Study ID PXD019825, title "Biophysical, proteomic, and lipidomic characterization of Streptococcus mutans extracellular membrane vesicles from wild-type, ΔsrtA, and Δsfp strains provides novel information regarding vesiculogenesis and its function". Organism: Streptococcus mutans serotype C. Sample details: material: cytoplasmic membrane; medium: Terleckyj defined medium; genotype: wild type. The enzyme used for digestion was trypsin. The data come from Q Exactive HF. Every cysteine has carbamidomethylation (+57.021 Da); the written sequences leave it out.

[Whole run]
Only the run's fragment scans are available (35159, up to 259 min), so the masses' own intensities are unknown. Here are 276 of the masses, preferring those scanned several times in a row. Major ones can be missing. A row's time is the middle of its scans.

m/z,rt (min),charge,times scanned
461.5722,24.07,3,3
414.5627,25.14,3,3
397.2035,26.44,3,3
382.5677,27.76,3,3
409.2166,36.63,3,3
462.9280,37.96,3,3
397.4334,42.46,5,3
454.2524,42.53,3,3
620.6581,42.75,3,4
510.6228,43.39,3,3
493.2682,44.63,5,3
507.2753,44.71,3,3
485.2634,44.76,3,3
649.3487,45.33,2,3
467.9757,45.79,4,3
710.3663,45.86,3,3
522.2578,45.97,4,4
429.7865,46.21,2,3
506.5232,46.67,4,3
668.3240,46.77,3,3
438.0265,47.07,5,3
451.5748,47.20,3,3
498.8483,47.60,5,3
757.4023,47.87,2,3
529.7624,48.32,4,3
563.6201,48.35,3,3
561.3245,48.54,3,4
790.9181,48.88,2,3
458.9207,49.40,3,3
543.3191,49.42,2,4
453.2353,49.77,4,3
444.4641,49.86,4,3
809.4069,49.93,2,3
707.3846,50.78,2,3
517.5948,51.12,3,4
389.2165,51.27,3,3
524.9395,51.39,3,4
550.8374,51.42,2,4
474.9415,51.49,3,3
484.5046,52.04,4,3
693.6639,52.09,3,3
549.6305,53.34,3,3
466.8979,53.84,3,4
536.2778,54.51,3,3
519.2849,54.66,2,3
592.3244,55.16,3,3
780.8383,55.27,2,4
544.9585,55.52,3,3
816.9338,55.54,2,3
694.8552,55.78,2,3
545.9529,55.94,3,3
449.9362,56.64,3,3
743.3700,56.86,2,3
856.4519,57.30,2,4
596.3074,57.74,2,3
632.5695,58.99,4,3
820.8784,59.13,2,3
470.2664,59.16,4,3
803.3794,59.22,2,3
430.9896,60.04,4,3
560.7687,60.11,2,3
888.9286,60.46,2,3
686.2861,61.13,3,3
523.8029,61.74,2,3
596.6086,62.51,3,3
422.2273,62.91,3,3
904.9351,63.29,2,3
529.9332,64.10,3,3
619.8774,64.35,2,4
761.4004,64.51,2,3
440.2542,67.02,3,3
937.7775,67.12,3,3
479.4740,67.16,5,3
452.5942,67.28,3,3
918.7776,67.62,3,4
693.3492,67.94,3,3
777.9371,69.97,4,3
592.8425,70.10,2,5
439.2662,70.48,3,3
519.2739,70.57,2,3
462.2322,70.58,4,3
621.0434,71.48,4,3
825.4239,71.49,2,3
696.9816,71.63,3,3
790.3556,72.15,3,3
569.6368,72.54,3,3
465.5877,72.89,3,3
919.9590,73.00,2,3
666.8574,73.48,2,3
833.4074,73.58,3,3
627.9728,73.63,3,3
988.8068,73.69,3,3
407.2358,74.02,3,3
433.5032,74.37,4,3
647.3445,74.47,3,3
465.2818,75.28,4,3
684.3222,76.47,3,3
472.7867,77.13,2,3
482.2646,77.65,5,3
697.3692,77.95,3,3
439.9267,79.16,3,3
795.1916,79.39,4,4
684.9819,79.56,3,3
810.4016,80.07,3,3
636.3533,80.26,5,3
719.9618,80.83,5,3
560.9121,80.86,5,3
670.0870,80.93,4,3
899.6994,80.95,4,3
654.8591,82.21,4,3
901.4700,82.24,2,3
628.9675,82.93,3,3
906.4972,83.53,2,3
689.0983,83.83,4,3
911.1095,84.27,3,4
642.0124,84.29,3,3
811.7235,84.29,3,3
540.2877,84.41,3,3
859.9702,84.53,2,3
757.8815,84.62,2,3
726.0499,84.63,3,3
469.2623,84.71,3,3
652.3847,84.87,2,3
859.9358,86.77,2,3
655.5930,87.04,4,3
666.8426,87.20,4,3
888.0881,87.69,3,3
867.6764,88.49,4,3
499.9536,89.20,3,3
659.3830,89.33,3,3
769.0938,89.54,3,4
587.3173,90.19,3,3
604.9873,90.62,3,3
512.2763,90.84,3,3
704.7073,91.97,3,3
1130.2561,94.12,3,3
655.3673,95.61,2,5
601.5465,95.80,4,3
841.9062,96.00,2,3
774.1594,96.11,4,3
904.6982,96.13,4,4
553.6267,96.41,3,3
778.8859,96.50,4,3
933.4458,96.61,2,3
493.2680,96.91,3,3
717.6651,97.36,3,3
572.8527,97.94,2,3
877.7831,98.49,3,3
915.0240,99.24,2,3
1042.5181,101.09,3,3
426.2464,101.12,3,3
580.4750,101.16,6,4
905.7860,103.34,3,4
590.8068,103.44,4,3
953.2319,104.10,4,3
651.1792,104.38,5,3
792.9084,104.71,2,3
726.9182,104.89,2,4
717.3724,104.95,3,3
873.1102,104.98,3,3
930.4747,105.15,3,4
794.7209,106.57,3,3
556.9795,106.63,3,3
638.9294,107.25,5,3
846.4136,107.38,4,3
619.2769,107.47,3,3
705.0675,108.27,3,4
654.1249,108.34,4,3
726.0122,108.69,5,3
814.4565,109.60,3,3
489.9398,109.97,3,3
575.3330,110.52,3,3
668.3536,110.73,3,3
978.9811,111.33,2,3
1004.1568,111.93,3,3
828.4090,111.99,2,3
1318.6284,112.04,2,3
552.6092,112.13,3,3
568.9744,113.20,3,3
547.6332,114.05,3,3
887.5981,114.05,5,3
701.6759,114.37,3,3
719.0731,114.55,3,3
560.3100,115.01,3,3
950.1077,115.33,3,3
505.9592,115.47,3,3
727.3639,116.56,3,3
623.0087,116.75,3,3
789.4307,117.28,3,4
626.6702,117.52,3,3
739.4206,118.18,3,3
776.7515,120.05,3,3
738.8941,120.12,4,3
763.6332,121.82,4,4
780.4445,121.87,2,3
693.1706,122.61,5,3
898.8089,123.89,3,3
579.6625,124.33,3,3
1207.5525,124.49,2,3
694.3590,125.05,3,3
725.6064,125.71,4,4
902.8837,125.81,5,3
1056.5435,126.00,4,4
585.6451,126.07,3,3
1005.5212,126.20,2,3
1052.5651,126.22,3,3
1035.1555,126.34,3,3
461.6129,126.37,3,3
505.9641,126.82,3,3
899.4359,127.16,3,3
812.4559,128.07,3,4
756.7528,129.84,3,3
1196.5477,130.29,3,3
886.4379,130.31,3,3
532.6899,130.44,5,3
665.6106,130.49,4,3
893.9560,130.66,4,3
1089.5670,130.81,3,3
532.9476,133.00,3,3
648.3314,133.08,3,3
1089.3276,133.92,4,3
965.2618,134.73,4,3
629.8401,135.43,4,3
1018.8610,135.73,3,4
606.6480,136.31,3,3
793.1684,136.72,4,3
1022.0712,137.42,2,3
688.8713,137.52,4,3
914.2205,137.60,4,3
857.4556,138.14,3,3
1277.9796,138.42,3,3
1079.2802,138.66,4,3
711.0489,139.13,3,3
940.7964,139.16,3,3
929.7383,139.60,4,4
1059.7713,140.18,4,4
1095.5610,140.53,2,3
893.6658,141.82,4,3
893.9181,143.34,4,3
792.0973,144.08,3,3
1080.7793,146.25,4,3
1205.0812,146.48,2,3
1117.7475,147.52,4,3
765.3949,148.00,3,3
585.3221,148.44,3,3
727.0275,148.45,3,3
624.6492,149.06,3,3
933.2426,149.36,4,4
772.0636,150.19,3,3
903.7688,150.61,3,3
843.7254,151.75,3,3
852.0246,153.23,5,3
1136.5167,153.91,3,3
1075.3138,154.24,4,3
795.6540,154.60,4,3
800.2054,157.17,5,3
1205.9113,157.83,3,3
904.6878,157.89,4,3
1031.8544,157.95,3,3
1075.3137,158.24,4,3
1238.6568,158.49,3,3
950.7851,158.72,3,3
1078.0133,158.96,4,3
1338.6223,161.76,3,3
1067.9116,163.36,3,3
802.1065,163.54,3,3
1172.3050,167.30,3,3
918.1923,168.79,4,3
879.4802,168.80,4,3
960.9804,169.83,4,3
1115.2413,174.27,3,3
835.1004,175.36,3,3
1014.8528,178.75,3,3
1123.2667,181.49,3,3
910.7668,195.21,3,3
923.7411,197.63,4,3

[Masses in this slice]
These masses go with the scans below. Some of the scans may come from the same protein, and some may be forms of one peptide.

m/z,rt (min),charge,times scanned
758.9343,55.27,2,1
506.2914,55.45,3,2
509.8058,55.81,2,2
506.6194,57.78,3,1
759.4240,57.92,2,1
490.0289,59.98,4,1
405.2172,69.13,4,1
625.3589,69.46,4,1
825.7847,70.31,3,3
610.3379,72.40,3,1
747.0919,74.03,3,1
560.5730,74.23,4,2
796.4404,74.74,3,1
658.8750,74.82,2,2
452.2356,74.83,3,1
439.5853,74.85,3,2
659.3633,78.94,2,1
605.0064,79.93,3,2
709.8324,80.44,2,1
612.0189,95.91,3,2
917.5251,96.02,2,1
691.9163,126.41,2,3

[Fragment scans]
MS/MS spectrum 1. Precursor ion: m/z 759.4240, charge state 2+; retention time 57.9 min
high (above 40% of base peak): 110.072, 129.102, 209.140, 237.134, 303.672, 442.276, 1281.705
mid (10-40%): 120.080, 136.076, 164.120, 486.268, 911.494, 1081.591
Fragment annotation: 442.276: y4, 911.494: y9, 1081.591: y11 +GL, 1281.705: y13 +TV, 237.134: b2 +HV, 209.140: a2, 110.072: immonium H
Sequences that fit:
* HVTVGLGSPIN(deam)GIPR, 90%
Source protein: Formate--tetrahydrofolate ligase (fhs, Q59925)

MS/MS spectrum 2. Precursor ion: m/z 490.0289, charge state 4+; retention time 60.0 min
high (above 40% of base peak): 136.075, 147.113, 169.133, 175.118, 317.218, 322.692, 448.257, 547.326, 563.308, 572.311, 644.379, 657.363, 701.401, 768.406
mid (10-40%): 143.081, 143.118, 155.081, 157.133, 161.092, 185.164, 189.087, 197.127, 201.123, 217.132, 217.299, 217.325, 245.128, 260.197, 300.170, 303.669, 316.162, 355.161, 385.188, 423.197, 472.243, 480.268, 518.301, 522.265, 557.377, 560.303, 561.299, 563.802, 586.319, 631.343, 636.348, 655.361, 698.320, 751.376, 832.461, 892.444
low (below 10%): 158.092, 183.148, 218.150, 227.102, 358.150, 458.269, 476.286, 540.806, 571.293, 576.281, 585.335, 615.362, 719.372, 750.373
Fragment annotation: 147.113: y1 +K, 260.197: y2 +I, 317.218: y3 +G, 448.257: y4 +M, 547.326: y5 +V, 644.379: y6 +P, 322.692: y6++, 701.401: y7 +G, 561.299: b5, 480.268: b8++ +IRE, 572.311: b10++ +PS, 657.363: b12++ +LG, 563.308: b10-H2O++, 563.802: b10-NH3++, 155.081: int GP, 169.133: int PV-CO, 197.127: int PV, 201.123: int SL, 227.102: int EP, 385.188: int GPVM
Sequences that fit:
* KTM(ox)IAIREPSLGPVMGIK, 99%
Source protein: Formate--tetrahydrofolate ligase (fhs, Q59925)

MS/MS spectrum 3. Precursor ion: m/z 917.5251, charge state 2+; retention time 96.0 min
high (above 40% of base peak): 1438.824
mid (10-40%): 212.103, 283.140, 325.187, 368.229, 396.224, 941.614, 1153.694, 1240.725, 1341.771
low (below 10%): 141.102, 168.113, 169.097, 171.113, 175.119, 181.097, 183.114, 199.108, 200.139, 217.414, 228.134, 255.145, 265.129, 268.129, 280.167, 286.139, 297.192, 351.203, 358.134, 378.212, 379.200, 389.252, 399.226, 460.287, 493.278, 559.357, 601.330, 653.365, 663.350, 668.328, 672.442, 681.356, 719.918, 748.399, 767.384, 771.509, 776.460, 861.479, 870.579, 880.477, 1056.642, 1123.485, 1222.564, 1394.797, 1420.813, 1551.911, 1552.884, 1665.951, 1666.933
Fragment annotation: 175.119: y1 +R, 389.252: y3 +TI, 460.287: y4 +A, 559.357: y5 +V, 672.442: y6 +I, 771.509: y7 +V, 870.579: y8 +V, 941.614: y9 +A, 1056.642: y10 +D, 1153.694: y11 +P, 1240.725: y12 +S, 1341.771: y13 +T, 1438.824: y14 +P, 719.918: y14++, 1551.911: y15 +L, 776.460: y15++, 1665.951: y16 +N, 169.097: b2 +AP, 283.140: b3 +N, 396.224: b4 +L, 493.278: b5 +P, 681.356: b7 +TS, 1420.813: y14-H2O, 265.129: b3-H2O, 378.212: b4-H2O, 379.200: b4-NH3, 663.350: b7-H2O, 141.102: a2, 255.145: a3, 368.229: a4, 653.365: a7, 171.113: int AV, 181.097: int PT-H2O, 199.108: int PT, 200.139: int NL-CO, 212.103: int PN, 228.134: int NL, 268.129: int PTS-H2O, 286.139: int PTS, 325.187: int PNL, 399.226: int LPTS
Sequences that fit:
* APNLPTSPDAVVIVATIR, 99%
Source protein: Formate--tetrahydrofolate ligase (fhs, Q59925)

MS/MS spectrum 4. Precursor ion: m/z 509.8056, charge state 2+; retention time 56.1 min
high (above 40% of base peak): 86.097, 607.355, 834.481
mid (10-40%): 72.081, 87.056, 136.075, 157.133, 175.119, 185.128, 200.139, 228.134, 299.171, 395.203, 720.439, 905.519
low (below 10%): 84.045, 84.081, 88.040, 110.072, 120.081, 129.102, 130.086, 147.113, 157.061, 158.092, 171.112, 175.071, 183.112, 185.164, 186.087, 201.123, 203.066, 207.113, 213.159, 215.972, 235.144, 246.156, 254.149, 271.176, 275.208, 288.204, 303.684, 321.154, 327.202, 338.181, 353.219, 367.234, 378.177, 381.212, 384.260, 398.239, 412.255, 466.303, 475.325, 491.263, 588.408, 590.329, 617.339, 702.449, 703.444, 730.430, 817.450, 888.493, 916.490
Fragment annotation: 175.119: y1 +R, 338.181: y2 +Y, 395.203: y3 +G, 607.355: y5 +VI, 720.439: y6 +I, 834.481: y7 +N, 905.519: y8 +A, 185.128: b2 +LA, 299.171: b3 +N, 412.255: b4 +I, 158.092: y1-NH3, 321.154: y2-NH3, 378.177: y3-NH3, 491.263: y4-NH3, 590.329: y5-NH3, 817.450: y7-NH3, 888.493: y8-NH3, 157.133: a2, 271.176: a3, 384.260: a4, 171.112: int IG, 185.164: int IV-CO, 186.087: int AN, 200.139: int NI-CO, 213.159: int IV, 228.134: int NI, 327.202: int NIV, 398.239: int ANIV, 72.081: immonium V, 86.097: immonium L/I, 87.056: immonium N, 136.075: immonium Y
Sequences that fit:
* LANIVIGYR, 99%
Source protein: Formate--tetrahydrofolate ligase (fhs, Q59925)

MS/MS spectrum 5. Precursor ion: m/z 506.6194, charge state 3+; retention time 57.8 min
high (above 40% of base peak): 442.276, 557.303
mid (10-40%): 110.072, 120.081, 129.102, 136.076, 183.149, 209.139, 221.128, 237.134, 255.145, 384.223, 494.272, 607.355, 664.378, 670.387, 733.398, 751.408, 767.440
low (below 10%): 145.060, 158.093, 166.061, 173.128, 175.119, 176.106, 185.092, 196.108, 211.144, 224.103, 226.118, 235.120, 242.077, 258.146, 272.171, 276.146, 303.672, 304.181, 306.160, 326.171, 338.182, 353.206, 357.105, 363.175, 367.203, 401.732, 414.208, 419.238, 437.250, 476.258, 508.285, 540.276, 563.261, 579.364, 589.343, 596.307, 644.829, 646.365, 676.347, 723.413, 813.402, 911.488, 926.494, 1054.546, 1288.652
The same neutral mass as scan 1, in a different charge state and at about the same time. Recurring here: that scan's b2, y4 and y9.
Fragment annotation: 175.119: y1 +R, 272.171: y2 +P, 442.276: y4 +GI, 557.303: y5 +N(deam), 670.387: y6 +I, 767.440: y7 +P, 384.223: y7++, 911.488: y9 +GS, 237.134: b2 +HV, 338.182: b3 +T, 437.250: b4 +V, 494.272: b5 +G, 607.355: b6 +L, 304.181: b6++, 664.378: b7 +G, 751.408: b8 +S, 158.093: y1-NH3, 255.145: y2-NH3, 540.276: y5-NH3, 419.238: b4-H2O, 476.258: b5-H2O, 589.343: b6-H2O, 646.365: b7-H2O, 733.398: b8-H2O, 367.203: b8-H2O++, 209.139: a2, 579.364: a6, 723.413: a8, 145.060: int GS, 183.149: int PI-CO, 185.092: int SP, 211.144: int PI, 258.146: int TVG, 326.171: int PIN(deam), 110.072: immonium H
Sequences that fit:
* HVTVGLGSPIN(deam)GIPR, 99%
Source protein: Formate--tetrahydrofolate ligase (fhs, Q59925)

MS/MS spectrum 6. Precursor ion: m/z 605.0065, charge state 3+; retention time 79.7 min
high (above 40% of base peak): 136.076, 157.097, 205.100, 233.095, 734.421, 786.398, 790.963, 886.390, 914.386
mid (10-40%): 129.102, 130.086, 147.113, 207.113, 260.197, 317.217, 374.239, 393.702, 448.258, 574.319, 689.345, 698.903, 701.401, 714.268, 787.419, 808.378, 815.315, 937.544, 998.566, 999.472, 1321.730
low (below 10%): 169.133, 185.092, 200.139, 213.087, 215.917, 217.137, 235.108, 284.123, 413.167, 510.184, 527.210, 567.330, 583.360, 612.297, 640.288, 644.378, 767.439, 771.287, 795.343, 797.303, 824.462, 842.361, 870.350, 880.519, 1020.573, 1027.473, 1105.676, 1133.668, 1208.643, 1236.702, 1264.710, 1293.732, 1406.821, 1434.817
Compared with scan 2, the neutral mass is about 144.09 Da lighter. Shared peaks include that scan's y1, y2, y3, y4, y6 and y7.
Fragment annotation: 147.113: y1 +K, 260.197: y2 +I, 317.217: y3 +G, 448.258: y4 +M, 644.378: y6 +PV, 701.401: y7 +G, 998.566: y10 +PSL, 698.903: y13++ +IRE, 734.421: y14++ +A, 790.963: y15++ +I, 233.095: b2 +TM, 129.102: y1-H2O, 130.086: y1-NH3, 205.100: a2
Sequences that fit:
* TMIAIREPSLGPVMGIK, 99%
Source protein: Formate--tetrahydrofolate ligase (fhs, Q59925)

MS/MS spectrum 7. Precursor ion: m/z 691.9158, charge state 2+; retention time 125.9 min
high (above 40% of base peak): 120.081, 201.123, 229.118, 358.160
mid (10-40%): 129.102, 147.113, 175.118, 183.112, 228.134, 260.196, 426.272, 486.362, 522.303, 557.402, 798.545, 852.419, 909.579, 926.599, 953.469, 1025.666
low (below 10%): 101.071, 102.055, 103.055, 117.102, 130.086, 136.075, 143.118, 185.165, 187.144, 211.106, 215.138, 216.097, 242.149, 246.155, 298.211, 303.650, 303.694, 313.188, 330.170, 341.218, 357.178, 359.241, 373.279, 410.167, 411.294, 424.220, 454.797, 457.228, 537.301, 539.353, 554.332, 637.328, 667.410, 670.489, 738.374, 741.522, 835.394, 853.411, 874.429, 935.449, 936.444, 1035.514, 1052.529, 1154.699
Fragment annotation: 147.113: y1 +K, 260.196: y2 +L, 373.279: y3 +I, 486.362: y4 +L, 557.402: y5 +A, 670.489: y6 +L, 741.522: y7 +A, 798.545: y8 +G, 926.599: y9 +Q, 1025.666: y10 +V, 1154.699: y11 +E, 229.118: b2 +DL, 358.160: b3 +E, 457.228: b4 +V, 129.102: y1-H2O, 130.086: y1-NH3, 909.579: y9-NH3, 211.106: b2-H2O, 201.123: a2, 330.170: a3, 242.149: int GAL, 298.211: int LAL, 313.188: int GALA, 357.178: int EVQ, 411.294: int LALI, 101.071: immonium Q, 102.055: immonium E
Sequences that fit:
* DLEVQGALALILK, 99%
Source protein: Formate--tetrahydrofolate ligase (fhs, Q59925)
Further peaks fit a co-eluting peptide: VQLVGDDFFVTNTDYLAR (3+, m/z 691.68): 175.118: y1, 228.134: b2, 246.155: y2, 341.218: b3, 359.241: y3, 522.303: y4, 637.328: y5, 738.374: y6, 852.419: y7, 874.429: b8, 953.469: y8, 1052.529: y9

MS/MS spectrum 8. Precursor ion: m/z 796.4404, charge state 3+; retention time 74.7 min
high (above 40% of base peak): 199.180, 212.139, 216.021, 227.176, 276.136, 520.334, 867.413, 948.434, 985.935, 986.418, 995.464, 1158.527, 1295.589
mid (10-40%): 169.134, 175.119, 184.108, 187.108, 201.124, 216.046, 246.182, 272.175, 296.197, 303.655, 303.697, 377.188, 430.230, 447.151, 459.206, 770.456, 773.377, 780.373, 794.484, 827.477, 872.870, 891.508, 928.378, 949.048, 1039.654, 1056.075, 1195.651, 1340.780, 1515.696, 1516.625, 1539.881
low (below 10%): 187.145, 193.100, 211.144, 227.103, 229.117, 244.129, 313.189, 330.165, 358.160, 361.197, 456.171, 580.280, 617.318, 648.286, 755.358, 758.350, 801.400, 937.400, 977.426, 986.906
Fragment annotation: 246.182: y2 +VK, 1039.654: y9, 520.334: y9++, 1340.780: y12 +SVD, 1539.881: y14 +AQ, 770.456: y14++, 891.508: y16++ +EI, 1056.075: y19++ +TDI, 276.136: b2 +M(ox)K, 377.188: b3 +T, 212.139: b2-CH4SO, 313.189: b3-CH4SO
Sequences that fit:
* M(ox)KTDIEIAQSVDLRPITNVVK at M+1, 65%
Source protein: Formate--tetrahydrofolate ligase (fhs, Q59925), if the peptide is right

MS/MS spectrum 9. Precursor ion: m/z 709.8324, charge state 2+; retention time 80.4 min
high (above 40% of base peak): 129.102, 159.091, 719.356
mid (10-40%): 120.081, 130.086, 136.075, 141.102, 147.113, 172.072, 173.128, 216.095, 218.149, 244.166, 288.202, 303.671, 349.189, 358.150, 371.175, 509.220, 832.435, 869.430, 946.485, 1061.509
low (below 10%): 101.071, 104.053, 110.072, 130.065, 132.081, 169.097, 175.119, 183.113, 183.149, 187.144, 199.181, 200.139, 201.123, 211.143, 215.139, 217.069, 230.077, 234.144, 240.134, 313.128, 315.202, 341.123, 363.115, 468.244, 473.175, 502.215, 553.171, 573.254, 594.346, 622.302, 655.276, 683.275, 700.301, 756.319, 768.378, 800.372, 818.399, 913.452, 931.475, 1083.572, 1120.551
Fragment annotation: 147.113: y1 +K, 218.149: y2 +A, 349.189: y3 +M, 509.220: y4 +C, 622.302: y5 +I, 719.356: y6 +P, 832.435: y7 +L, 946.485: y8 +N, 1061.509: y9 +D, 172.072: b2 +NG, 358.150: b3 +W, 473.175: b4 +D, 700.301: b6 +NL, 129.102: y1-H2O, 130.086: y1-NH3, 200.139: y2-H2O, 201.123: y2-NH3, 341.123: b3-NH3, 683.275: b6-NH3, 183.149: int LP-CO, 211.143: int LP, 230.077: int DN, 363.115: int CMA, 371.175: int PIC, 502.215: int PICM, 573.254: int PICMA, 104.053: immonium M, 159.091: immonium W
Sequences that fit:
* NGWDNLPICMAK, 99%
Source protein: Formate--tetrahydrofolate ligase (fhs, Q59925)

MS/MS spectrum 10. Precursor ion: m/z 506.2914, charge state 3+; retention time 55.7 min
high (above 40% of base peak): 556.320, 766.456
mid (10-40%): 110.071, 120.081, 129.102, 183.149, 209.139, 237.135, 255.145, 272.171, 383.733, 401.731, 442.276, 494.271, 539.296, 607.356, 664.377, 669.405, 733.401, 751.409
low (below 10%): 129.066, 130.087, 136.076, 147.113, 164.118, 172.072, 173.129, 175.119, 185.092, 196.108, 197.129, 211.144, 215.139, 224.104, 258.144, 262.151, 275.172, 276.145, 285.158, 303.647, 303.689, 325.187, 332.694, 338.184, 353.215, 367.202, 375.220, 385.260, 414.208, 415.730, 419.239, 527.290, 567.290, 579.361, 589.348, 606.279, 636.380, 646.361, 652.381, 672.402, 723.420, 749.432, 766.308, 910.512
Relative to scan 1, this peptide measures about 0.98 Da lighter. Recurring here: that scan's b2 and y4. Moved by the same mass: scan 1's y9 to 910.512.
Fragment annotation: 175.119: y1 +R, 272.171: y2 +P, 385.260: y3 +I, 442.276: y4 +G, 556.320: y5 +N, 669.405: y6 +I, 766.456: y7 +P, 383.733: y7++, 910.512: y9 +GS, 237.135: b2 +HV, 338.184: b3 +T, 494.271: b5 +VG, 607.356: b6 +L, 664.377: b7 +G, 332.694: b7++, 751.409: b8 +S, 255.145: y2-NH3, 539.296: y5-NH3, 652.381: y6-NH3, 749.432: y7-NH3, 375.220: y7-NH3++, 419.239: b4-H2O, 589.348: b6-H2O, 646.361: b7-H2O, 733.401: b8-H2O, 367.202: b8-H2O++, 415.730: b9-H2O++, 209.139: a2, 579.361: a6, 636.380: a7, 172.072: int NG, 183.149: int PI-CO, 185.092: int SP, 211.144: int PI, 258.144: int TVG, 285.158: int ING, 325.187: int PIN, 110.071: immonium H
Sequences that fit:
* HVTVGLGSPINGIPR, 99%
Source protein: Formate--tetrahydrofolate ligase (fhs, Q59925)

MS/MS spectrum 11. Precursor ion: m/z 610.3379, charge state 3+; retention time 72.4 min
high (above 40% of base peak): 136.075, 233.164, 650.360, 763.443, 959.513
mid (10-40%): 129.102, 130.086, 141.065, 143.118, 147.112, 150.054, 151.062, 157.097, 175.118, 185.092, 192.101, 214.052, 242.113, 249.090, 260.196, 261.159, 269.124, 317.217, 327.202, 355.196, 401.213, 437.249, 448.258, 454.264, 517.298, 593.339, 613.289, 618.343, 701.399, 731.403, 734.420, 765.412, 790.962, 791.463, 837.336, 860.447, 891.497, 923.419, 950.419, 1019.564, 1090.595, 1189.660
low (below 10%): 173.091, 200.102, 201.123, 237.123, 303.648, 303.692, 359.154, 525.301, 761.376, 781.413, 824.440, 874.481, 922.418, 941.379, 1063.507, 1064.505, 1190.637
Against scan 6, the neutral mass is about 15.99 Da heavier. The peaks in common include that scan's y1, y2, y3, y4, y7, y14++ and y15++. Shifted by that mass: that scan's b2 to 249.090.
Fragment annotation: 147.112: y1 +K, 260.196: y2 +I, 317.217: y3 +G, 448.258: y4 +M, 701.399: y7 +GPV, 734.420: y14++, 790.962: y15++ +I, 249.090: b2 +TM(ox), 129.102: y1-H2O, 130.086: y1-NH3, 185.092: b2-CH4SO, 791.463: y15++ isotope
Sequences that fit:
* TM(ox)IAIREPSLGPVMGIK, 90%
Source protein: Formate--tetrahydrofolate ligase (fhs, Q59925)

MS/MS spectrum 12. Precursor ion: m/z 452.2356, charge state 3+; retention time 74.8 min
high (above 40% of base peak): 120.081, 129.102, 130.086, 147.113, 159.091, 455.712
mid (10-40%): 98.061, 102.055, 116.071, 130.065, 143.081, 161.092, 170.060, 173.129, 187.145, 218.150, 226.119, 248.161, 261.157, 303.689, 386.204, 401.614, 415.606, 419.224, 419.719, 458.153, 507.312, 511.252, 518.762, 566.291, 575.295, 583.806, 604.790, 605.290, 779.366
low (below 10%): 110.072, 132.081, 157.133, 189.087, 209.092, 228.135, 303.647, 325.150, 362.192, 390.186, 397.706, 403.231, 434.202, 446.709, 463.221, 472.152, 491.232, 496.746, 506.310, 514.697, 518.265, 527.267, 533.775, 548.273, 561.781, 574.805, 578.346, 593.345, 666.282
Fragment annotation: no assignments
Sequences that fit: not identified

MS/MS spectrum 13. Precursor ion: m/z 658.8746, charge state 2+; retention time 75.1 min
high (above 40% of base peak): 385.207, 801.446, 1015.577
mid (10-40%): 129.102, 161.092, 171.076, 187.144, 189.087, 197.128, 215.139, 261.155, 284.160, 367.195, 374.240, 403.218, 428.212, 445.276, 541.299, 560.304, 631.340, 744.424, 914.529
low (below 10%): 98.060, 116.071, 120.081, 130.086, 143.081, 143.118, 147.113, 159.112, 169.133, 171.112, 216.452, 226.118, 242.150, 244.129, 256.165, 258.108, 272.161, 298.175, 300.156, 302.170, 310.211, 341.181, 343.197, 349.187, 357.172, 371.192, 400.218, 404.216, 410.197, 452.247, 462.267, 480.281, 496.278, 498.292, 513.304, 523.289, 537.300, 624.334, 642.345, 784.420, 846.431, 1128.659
Fragment annotation: 147.113: y1 +K, 261.155: y2 +N, 374.240: y3 +L, 445.276: y4 +A, 560.304: y5 +D, 631.340: y6 +A, 744.424: y7 +L, 801.446: y8 +G, 914.529: y9 +I, 1015.577: y10 +T, 1128.659: y11 +I, 189.087: b2 +ST, 302.170: b3 +I, 403.218: b4 +T, 129.102: y1-H2O, 130.086: y1-NH3, 244.129: y2-NH3, 784.420: y8-NH3, 171.076: b2-H2O, 284.160: b3-H2O, 385.207: b4-H2O, 498.292: b5-H2O, 161.092: a2, 143.118: int IG-CO, 171.112: int IG, 187.144: int TI-CO, 197.128: int TI-H2O, 215.139: int TI, 242.150: int GLA, 258.108: int ADA, 272.161: int TIG, 300.156: int LAD, 371.192: int LADA
Sequences that fit:
* STITIGLADALNK, 99%
Source protein: Formate--tetrahydrofolate ligase (fhs, Q59925)

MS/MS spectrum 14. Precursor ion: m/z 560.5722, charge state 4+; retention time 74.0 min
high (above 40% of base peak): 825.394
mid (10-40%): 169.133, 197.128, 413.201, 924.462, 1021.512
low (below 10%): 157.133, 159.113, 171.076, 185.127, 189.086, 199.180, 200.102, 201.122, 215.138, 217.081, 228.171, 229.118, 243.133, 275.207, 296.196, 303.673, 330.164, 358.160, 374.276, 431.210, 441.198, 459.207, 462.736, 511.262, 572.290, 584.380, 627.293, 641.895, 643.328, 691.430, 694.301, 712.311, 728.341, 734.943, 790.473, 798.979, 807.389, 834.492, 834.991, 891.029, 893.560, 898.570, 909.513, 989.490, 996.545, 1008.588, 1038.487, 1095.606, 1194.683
Fragment annotation: 275.207: y2 +KK, 374.276: y3 +V, 898.570: y8, 584.380: y10++ +LR, 641.895: y11++ +D, 691.430: y12++ +V, 734.943: y13++ +S, 798.979: y14++ +Q, 834.492: y15++ +A, 891.029: y16++ +I, 217.081: b2 +TD, 330.164: b3 +I, 459.207: b4 +E, 572.290: b5 +I, 643.328: b6 +A, 441.198: b4-H2O, 189.086: a2, 431.210: a4, 834.991: y15++ isotope
Sequences that fit:
* TDIEIAQSVDLRPITNVVKK, 99%
Source protein: Formate--tetrahydrofolate ligase (fhs, Q59925)

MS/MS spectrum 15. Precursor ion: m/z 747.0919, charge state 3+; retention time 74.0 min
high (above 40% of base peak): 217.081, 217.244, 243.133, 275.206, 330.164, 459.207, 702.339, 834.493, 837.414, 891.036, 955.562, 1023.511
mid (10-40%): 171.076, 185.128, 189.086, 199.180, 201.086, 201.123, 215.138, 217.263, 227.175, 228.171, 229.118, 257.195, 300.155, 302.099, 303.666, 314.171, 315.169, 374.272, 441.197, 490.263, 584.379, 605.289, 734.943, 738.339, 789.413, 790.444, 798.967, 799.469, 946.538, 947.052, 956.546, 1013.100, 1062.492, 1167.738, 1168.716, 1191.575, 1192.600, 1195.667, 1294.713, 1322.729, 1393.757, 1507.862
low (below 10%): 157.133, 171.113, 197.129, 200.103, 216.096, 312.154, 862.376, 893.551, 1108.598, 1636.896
The same neutral mass as scan 14, in a different charge state and at about the same time. The peaks in common include scan 14's b4, y2, y3, y10++, y13++, y14++, y15++ and y16++.
Fragment annotation: 275.206: y2 +KK, 374.272: y3 +V, 1167.738: y10, 584.379: y10++, 734.943: y13++ +SVD, 798.967: y14++ +Q, 834.493: y15++ +A, 891.036: y16++ +I, 955.562: y17++ +E, 217.081: b2 +TD, 330.164: b3 +I, 459.207: b4 +E, 257.195: y2-H2O, 946.538: y17-H2O++, 947.052: y17-NH3++, 312.154: b3-H2O, 441.197: b4-H2O, 189.086: a2, 157.133: int IA-CO, 185.128: int IA, 197.129: int IT-H2O, 200.103: int AQ, 201.123: int DI-CO, 215.138: int IT, 216.096: int QS, 228.171: int VK, 229.118: int DI, 243.133: int IE, 314.171: int EIA, 799.469: y14++ isotope
Sequences that fit:
* TDIEIAQSVDLRPITNVVKK, 90%
Source protein: Formate--tetrahydrofolate ligase (fhs, Q59925)

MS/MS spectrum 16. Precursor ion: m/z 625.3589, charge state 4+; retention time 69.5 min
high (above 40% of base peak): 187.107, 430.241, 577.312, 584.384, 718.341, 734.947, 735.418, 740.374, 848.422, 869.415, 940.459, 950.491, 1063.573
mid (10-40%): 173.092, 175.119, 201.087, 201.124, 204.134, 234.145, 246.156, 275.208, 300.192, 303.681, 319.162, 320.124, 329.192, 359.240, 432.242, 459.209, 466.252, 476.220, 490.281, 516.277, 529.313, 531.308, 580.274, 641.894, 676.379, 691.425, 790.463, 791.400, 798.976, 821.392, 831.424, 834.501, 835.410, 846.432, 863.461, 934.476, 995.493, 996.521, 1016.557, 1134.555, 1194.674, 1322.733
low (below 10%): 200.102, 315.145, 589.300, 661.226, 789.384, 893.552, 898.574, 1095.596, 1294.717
Against scan 14, this peptide measures about 259.15 Da heavier. Shared peaks include that scan's y2, y8, y10++, y11++, y12++, y13++, y14++ and y15++. Moved by the same mass: that scan's b2 to 476.220 (b4 here), b3 to 589.300 (b5 here), b4 to 718.341 (b6 here), b5 to 831.424 (b7 here).
Fragment annotation: 275.208: y2 +KK, 898.574: y8, 300.192: y8+++, 584.384: y10++ +LR, 641.894: y11++ +D, 691.425: y12++ +V, 734.947: y13++ +S, 798.976: y14++ +Q, 834.501: y15++ +A, 476.220: b4, 589.300: b5 +I, 718.341: b6 +E, 831.424: b7 +I, 790.463: y14-NH3++, 459.209: int TDIE
Sequences that fit:
* MKTDIEIAQSVDLRPITNVVKK, 90%
Source protein: Formate--tetrahydrofolate ligase (fhs, Q59925)
Further peaks fit a co-eluting peptide: SVLSQGFVLDGK (2+, m/z 625.34): 187.107: b2, 204.134: y2, 319.162: y3, 432.242: y4, 863.461: y8, 950.491: y9, 1063.573: y10

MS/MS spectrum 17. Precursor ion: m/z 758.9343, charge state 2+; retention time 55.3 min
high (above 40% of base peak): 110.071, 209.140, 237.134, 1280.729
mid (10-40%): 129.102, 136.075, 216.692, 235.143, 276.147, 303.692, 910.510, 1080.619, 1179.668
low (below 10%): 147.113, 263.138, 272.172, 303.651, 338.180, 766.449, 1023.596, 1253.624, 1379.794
Same neutral mass as scan 10, at another charge and at about the same time. Shared peaks include that scan's b2, b3, y2, y7 and y9.
Fragment annotation: 272.172: y2 +PR, 766.449: y7, 910.510: y9 +GS, 1023.596: y10 +L, 1080.619: y11 +G, 1179.668: y12 +V, 1280.729: y13 +T, 1379.794: y14 +V, 237.134: b2 +HV, 338.180: b3 +T, 209.140: a2, 110.071: immonium H
Sequences that fit:
* HVTVGLGSPINGIPR, 99%
Source protein: Formate--tetrahydrofolate ligase (fhs, Q59925)

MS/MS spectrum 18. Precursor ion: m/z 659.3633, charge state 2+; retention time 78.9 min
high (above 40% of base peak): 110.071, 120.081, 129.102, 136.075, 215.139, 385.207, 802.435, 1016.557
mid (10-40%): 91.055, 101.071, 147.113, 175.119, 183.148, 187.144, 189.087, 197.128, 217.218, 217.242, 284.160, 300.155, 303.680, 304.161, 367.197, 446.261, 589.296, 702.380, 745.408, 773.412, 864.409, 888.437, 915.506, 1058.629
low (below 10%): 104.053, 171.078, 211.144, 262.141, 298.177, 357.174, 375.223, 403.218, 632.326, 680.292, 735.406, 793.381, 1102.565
Relative to scan 13, the neutral mass is about 0.98 Da heavier. The peaks in common include scan 13's b2, b4 and y1. Moved by the same mass: scan 13's y2 to 262.141, y3 to 375.223, y4 to 446.261, y6 to 632.326, y7 to 745.408.
Fragment annotation: 147.113: y1 +K, 262.141: y2 +N(deam), 375.223: y3 +L, 446.261: y4 +A, 632.326: y6 +AD, 745.408: y7 +L, 802.435: y8 +G, 915.506: y9 +I, 1016.557: y10 +T, 189.087: b2 +ST, 403.218: b4 +IT, 129.102: y1-H2O, 171.078: b2-H2O, 284.160: b3-H2O, 385.207: b4-H2O, 300.155: int LAD, 357.174: int GLAD
Sequences that fit:
* STITIGLADALN(deam)K, 99%
Source protein: Formate--tetrahydrofolate ligase (fhs, Q59925)

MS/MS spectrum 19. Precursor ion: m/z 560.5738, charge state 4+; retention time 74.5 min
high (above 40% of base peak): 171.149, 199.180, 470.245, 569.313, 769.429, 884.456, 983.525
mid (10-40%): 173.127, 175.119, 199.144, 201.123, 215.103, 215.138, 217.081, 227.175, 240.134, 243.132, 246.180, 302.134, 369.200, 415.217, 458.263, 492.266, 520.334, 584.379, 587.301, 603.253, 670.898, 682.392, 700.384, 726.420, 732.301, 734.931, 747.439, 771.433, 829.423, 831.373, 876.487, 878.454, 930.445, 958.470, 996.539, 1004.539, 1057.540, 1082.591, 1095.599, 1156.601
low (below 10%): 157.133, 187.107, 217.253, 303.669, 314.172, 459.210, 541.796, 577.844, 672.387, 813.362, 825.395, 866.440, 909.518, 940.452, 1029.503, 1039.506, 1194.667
Fragment annotation: 246.180: y2 +VK, 173.127: y3++ +V, 520.334: y9++, 577.844: y10++ +D, 670.898: y12++ +SV, 734.931: y13++ +Q, 458.263: b4, 587.301: b5 +E, 700.384: b6 +I, 771.433: b7 +A, 726.420: y13-NH3++, 672.387: a6
Sequences that fit:
* KTDIEIAQSVDLRPITNVVK, 90%
Source protein: Formate--tetrahydrofolate ligase (fhs, Q59925)

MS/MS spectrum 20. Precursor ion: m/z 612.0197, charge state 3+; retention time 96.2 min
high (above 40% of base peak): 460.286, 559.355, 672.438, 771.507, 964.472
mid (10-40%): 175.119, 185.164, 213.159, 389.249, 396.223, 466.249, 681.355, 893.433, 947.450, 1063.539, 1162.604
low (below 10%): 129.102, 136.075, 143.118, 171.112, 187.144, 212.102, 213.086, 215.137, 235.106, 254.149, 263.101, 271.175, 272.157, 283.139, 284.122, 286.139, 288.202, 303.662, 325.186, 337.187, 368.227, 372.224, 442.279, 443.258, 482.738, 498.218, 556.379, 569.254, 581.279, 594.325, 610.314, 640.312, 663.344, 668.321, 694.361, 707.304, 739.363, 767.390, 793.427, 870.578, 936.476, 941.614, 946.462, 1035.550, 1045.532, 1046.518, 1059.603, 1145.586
The same neutral mass as scan 3, in a different charge state and at about the same time. Recurring here: that scan's y1, y3, y4, y5, y6, y7, y8 and y9.
Fragment annotation: 175.119: y1 +R, 288.202: y2 +I, 389.249: y3 +T, 460.286: y4 +A, 559.355: y5 +V, 672.438: y6 +I, 771.507: y7 +V, 870.578: y8 +V, 941.614: y9 +A, 283.139: b3 +APN, 396.223: b4 +L, 594.325: b6 +PT, 681.355: b7 +S, 893.433: b9 +PD, 964.472: b10 +A, 1063.539: b11 +V, 1162.604: b12 +V, 271.175: y2-NH3, 372.224: y3-NH3, 442.279: y4-H2O, 443.258: y4-NH3, 663.344: b7-H2O, 946.462: b10-H2O, 947.450: b10-NH3, 1045.532: b11-H2O, 1046.518: b11-NH3, 1145.586: b12-NH3, 368.227: a4, 936.476: a10, 1035.550: a11, 143.118: int AV-CO, 171.112: int AV, 185.164: int VI-CO, 187.144: int TI-CO, 212.102: int PN, 213.086: int PD, 213.159: int VI, 215.137: int TI, 254.149: int VAT-H2O, 272.157: int VAT, 284.122: int PDA, 286.139: int PTS, 325.186: int PNL, 498.218: int PTSPD, 569.254: int PTSPDA, 610.314: int PNLPTS
Sequences that fit:
* APNLPTSPDAVVIVATIR, 99%
Source protein: Formate--tetrahydrofolate ligase (fhs, Q59925)

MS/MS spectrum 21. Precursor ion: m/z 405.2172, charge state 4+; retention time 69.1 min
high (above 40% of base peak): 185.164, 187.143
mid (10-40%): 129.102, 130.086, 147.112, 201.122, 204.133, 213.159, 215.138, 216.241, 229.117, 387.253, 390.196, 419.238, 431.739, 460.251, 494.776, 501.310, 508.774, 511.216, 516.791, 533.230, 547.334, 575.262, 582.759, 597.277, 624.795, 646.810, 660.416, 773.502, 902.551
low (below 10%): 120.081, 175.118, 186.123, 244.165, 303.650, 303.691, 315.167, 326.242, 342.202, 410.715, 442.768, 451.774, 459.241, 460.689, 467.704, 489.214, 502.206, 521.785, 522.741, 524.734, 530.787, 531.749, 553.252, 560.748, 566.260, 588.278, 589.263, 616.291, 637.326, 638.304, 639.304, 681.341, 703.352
Fragment annotation: 147.112: y1 +K, 204.133: y2 +G, 597.277: y12++, 646.810: y13++ +V, 703.352: y14++ +L, 213.159: b2 +LV, 326.242: b3 +L, 129.102: y1-H2O, 130.086: y1-NH3, 186.123: y2-H2O, 185.164: a2
Sequences that fit:
* LVLVTAINPTPAGEGK + a calcium ion in place of two protons (+37.947 Da) (site open), 35%
Source protein: Formate--tetrahydrofolate ligase (fhs, Q59925), if the peptide is right

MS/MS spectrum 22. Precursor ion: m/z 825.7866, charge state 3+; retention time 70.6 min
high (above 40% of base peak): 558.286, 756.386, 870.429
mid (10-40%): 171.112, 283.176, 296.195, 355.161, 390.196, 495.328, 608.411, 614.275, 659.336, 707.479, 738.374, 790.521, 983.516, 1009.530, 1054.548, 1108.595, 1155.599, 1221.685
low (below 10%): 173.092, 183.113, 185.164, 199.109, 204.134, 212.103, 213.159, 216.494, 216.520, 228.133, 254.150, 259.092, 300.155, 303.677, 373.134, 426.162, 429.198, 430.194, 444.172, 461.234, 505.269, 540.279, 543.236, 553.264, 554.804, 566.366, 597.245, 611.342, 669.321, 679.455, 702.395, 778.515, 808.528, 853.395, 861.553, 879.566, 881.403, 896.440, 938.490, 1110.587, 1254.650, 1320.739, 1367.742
Fragment annotation: 204.134: y2 +GK, 390.196: y4 +GE, 461.234: y5 +A, 558.286: y6 +P, 659.336: y7 +T, 756.386: y8 +P, 870.429: y9 +N, 983.516: y10 +I, 1054.548: y11 +A, 1155.599: y12 +T, 1254.650: y13 +V, 1367.742: y14 +L, 171.112: b2 +AV, 300.155: b3 +E, 429.198: b4 +E, 543.236: b5 +N, 614.275: b6 +A, 896.440: b9 +PGK, 1009.530: b10 +L, 505.269: b10++, 1108.595: b11 +V, 554.804: b11++, 1221.685: b12 +L, 611.342: b12++, 1320.739: b13 +V, 540.279: y6-H2O, 738.374: y8-H2O, 853.395: y9-NH3, 597.245: b6-NH3, 702.395: b14-H2O++, 173.092: int TA, 185.164: int LV-CO, 199.109: int PT, 212.103: int NP, 213.159: int LV, 228.133: int IN, 259.092: int EE, 283.176: int PGK, 355.161: int PAGE, 373.134: int EEN, 444.172: int EENA, 495.328: int PGKLV, 553.264: int PTPAGE, 608.411: int PGKLVL
Sequences that fit:
* AVEENAPGKLVLVTAINPTPAGEGK, 99%
Source protein: Formate--tetrahydrofolate ligase (fhs, Q59925)

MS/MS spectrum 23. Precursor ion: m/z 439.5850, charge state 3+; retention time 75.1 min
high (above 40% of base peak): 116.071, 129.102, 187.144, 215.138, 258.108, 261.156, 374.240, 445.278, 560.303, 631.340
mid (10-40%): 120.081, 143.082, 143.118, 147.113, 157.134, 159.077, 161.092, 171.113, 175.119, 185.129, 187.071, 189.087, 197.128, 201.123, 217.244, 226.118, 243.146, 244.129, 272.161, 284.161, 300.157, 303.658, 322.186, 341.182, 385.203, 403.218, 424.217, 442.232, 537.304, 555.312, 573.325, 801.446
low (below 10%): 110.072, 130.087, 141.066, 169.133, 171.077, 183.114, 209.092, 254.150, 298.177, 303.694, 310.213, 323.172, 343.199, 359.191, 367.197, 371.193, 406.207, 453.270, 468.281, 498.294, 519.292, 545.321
The same neutral mass as scan 13, in a different charge state and at about the same time. Recurring here: scan 13's b4, y1, y2, y3, y4, y5, y6 and y8.
Fragment annotation: 147.113: y1 +K, 261.156: y2 +N, 374.240: y3 +L, 445.278: y4 +A, 560.303: y5 +D, 631.340: y6 +A, 801.446: y8 +GL, 189.087: b2 +ST, 403.218: b4 +IT, 573.325: b6 +IG, 129.102: y1-H2O, 130.087: y1-NH3, 243.146: y2-H2O, 244.129: y2-NH3, 171.077: b2-H2O, 284.161: b3-H2O, 498.294: b5-H2O, 555.312: b6-H2O, 161.092: a2, 143.118: int IG-CO, 157.134: int LA-CO, 159.077: int AD-CO, 171.113: int IG, 185.129: int LA, 187.071: int AD, 187.144: int TI-CO, 197.128: int TI-H2O, 215.138: int TI, 254.150: int TIG-H2O, 258.108: int ADA, 272.161: int TIG, 300.157: int LAD, 371.193: int LADA
Sequences that fit:
* STITIGLADALNK, 99%
Source protein: Formate--tetrahydrofolate ligase (fhs, Q59925)

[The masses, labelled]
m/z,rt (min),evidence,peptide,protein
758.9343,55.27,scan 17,HVTVGLGSPINGIPR,fhs
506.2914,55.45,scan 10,HVTVGLGSPINGIPR,fhs
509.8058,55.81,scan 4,LANIVIGYR,fhs
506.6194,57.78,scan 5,HVTVGLGSPIN(deam)GIPR,fhs
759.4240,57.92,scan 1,HVTVGLGSPIN(deam)GIPR,fhs
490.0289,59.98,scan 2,KTM(ox)IAIREPSLGPVMGIK,fhs
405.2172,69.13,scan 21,"LVLVTAINPTPAGEGK and a calcium ion in place of two protons (+37.947 Da), position not fixed by the fragments (only a guess)","fhs, if the peptide is right"
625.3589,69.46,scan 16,MKTDIEIAQSVDLRPITNVVKK,fhs
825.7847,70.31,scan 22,AVEENAPGKLVLVTAINPTPAGEGK,fhs
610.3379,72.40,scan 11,TM(ox)IAIREPSLGPVMGIK,fhs
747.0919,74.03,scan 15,TDIEIAQSVDLRPITNVVKK,fhs
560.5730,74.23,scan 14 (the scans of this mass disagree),TDIEIAQSVDLRPITNVVKK,fhs
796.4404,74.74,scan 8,M(ox)KTDIEIAQSVDLRPITNVVK at M+1 (uncertain),"fhs, if the peptide is right"
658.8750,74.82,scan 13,STITIGLADALNK,fhs
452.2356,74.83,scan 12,not assigned,-
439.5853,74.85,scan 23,STITIGLADALNK,fhs
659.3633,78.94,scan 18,STITIGLADALN(deam)K,fhs
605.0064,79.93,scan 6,TMIAIREPSLGPVMGIK,fhs
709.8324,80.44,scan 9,NGWDNLPICMAK,fhs
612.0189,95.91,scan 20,APNLPTSPDAVVIVATIR,fhs
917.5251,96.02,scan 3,APNLPTSPDAVVIVATIR,fhs
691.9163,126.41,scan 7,DLEVQGALALILK,fhs

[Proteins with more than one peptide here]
- Scans 1, 2, 3, 4, 5, 6, 7, 9, 10, 11, 13, 14, 15, 16, 17, 18, 19, 20, 22 and 23: 12 peptides of Formate--tetrahydrofolate ligase (fhs, Q59925). These scans cover residues 1-22, 47-84, 88-105, 176-190, 219-227, 237-249, 315-332 and 477-488 of its 556 residues. Scans 8 and 21 may belong here too.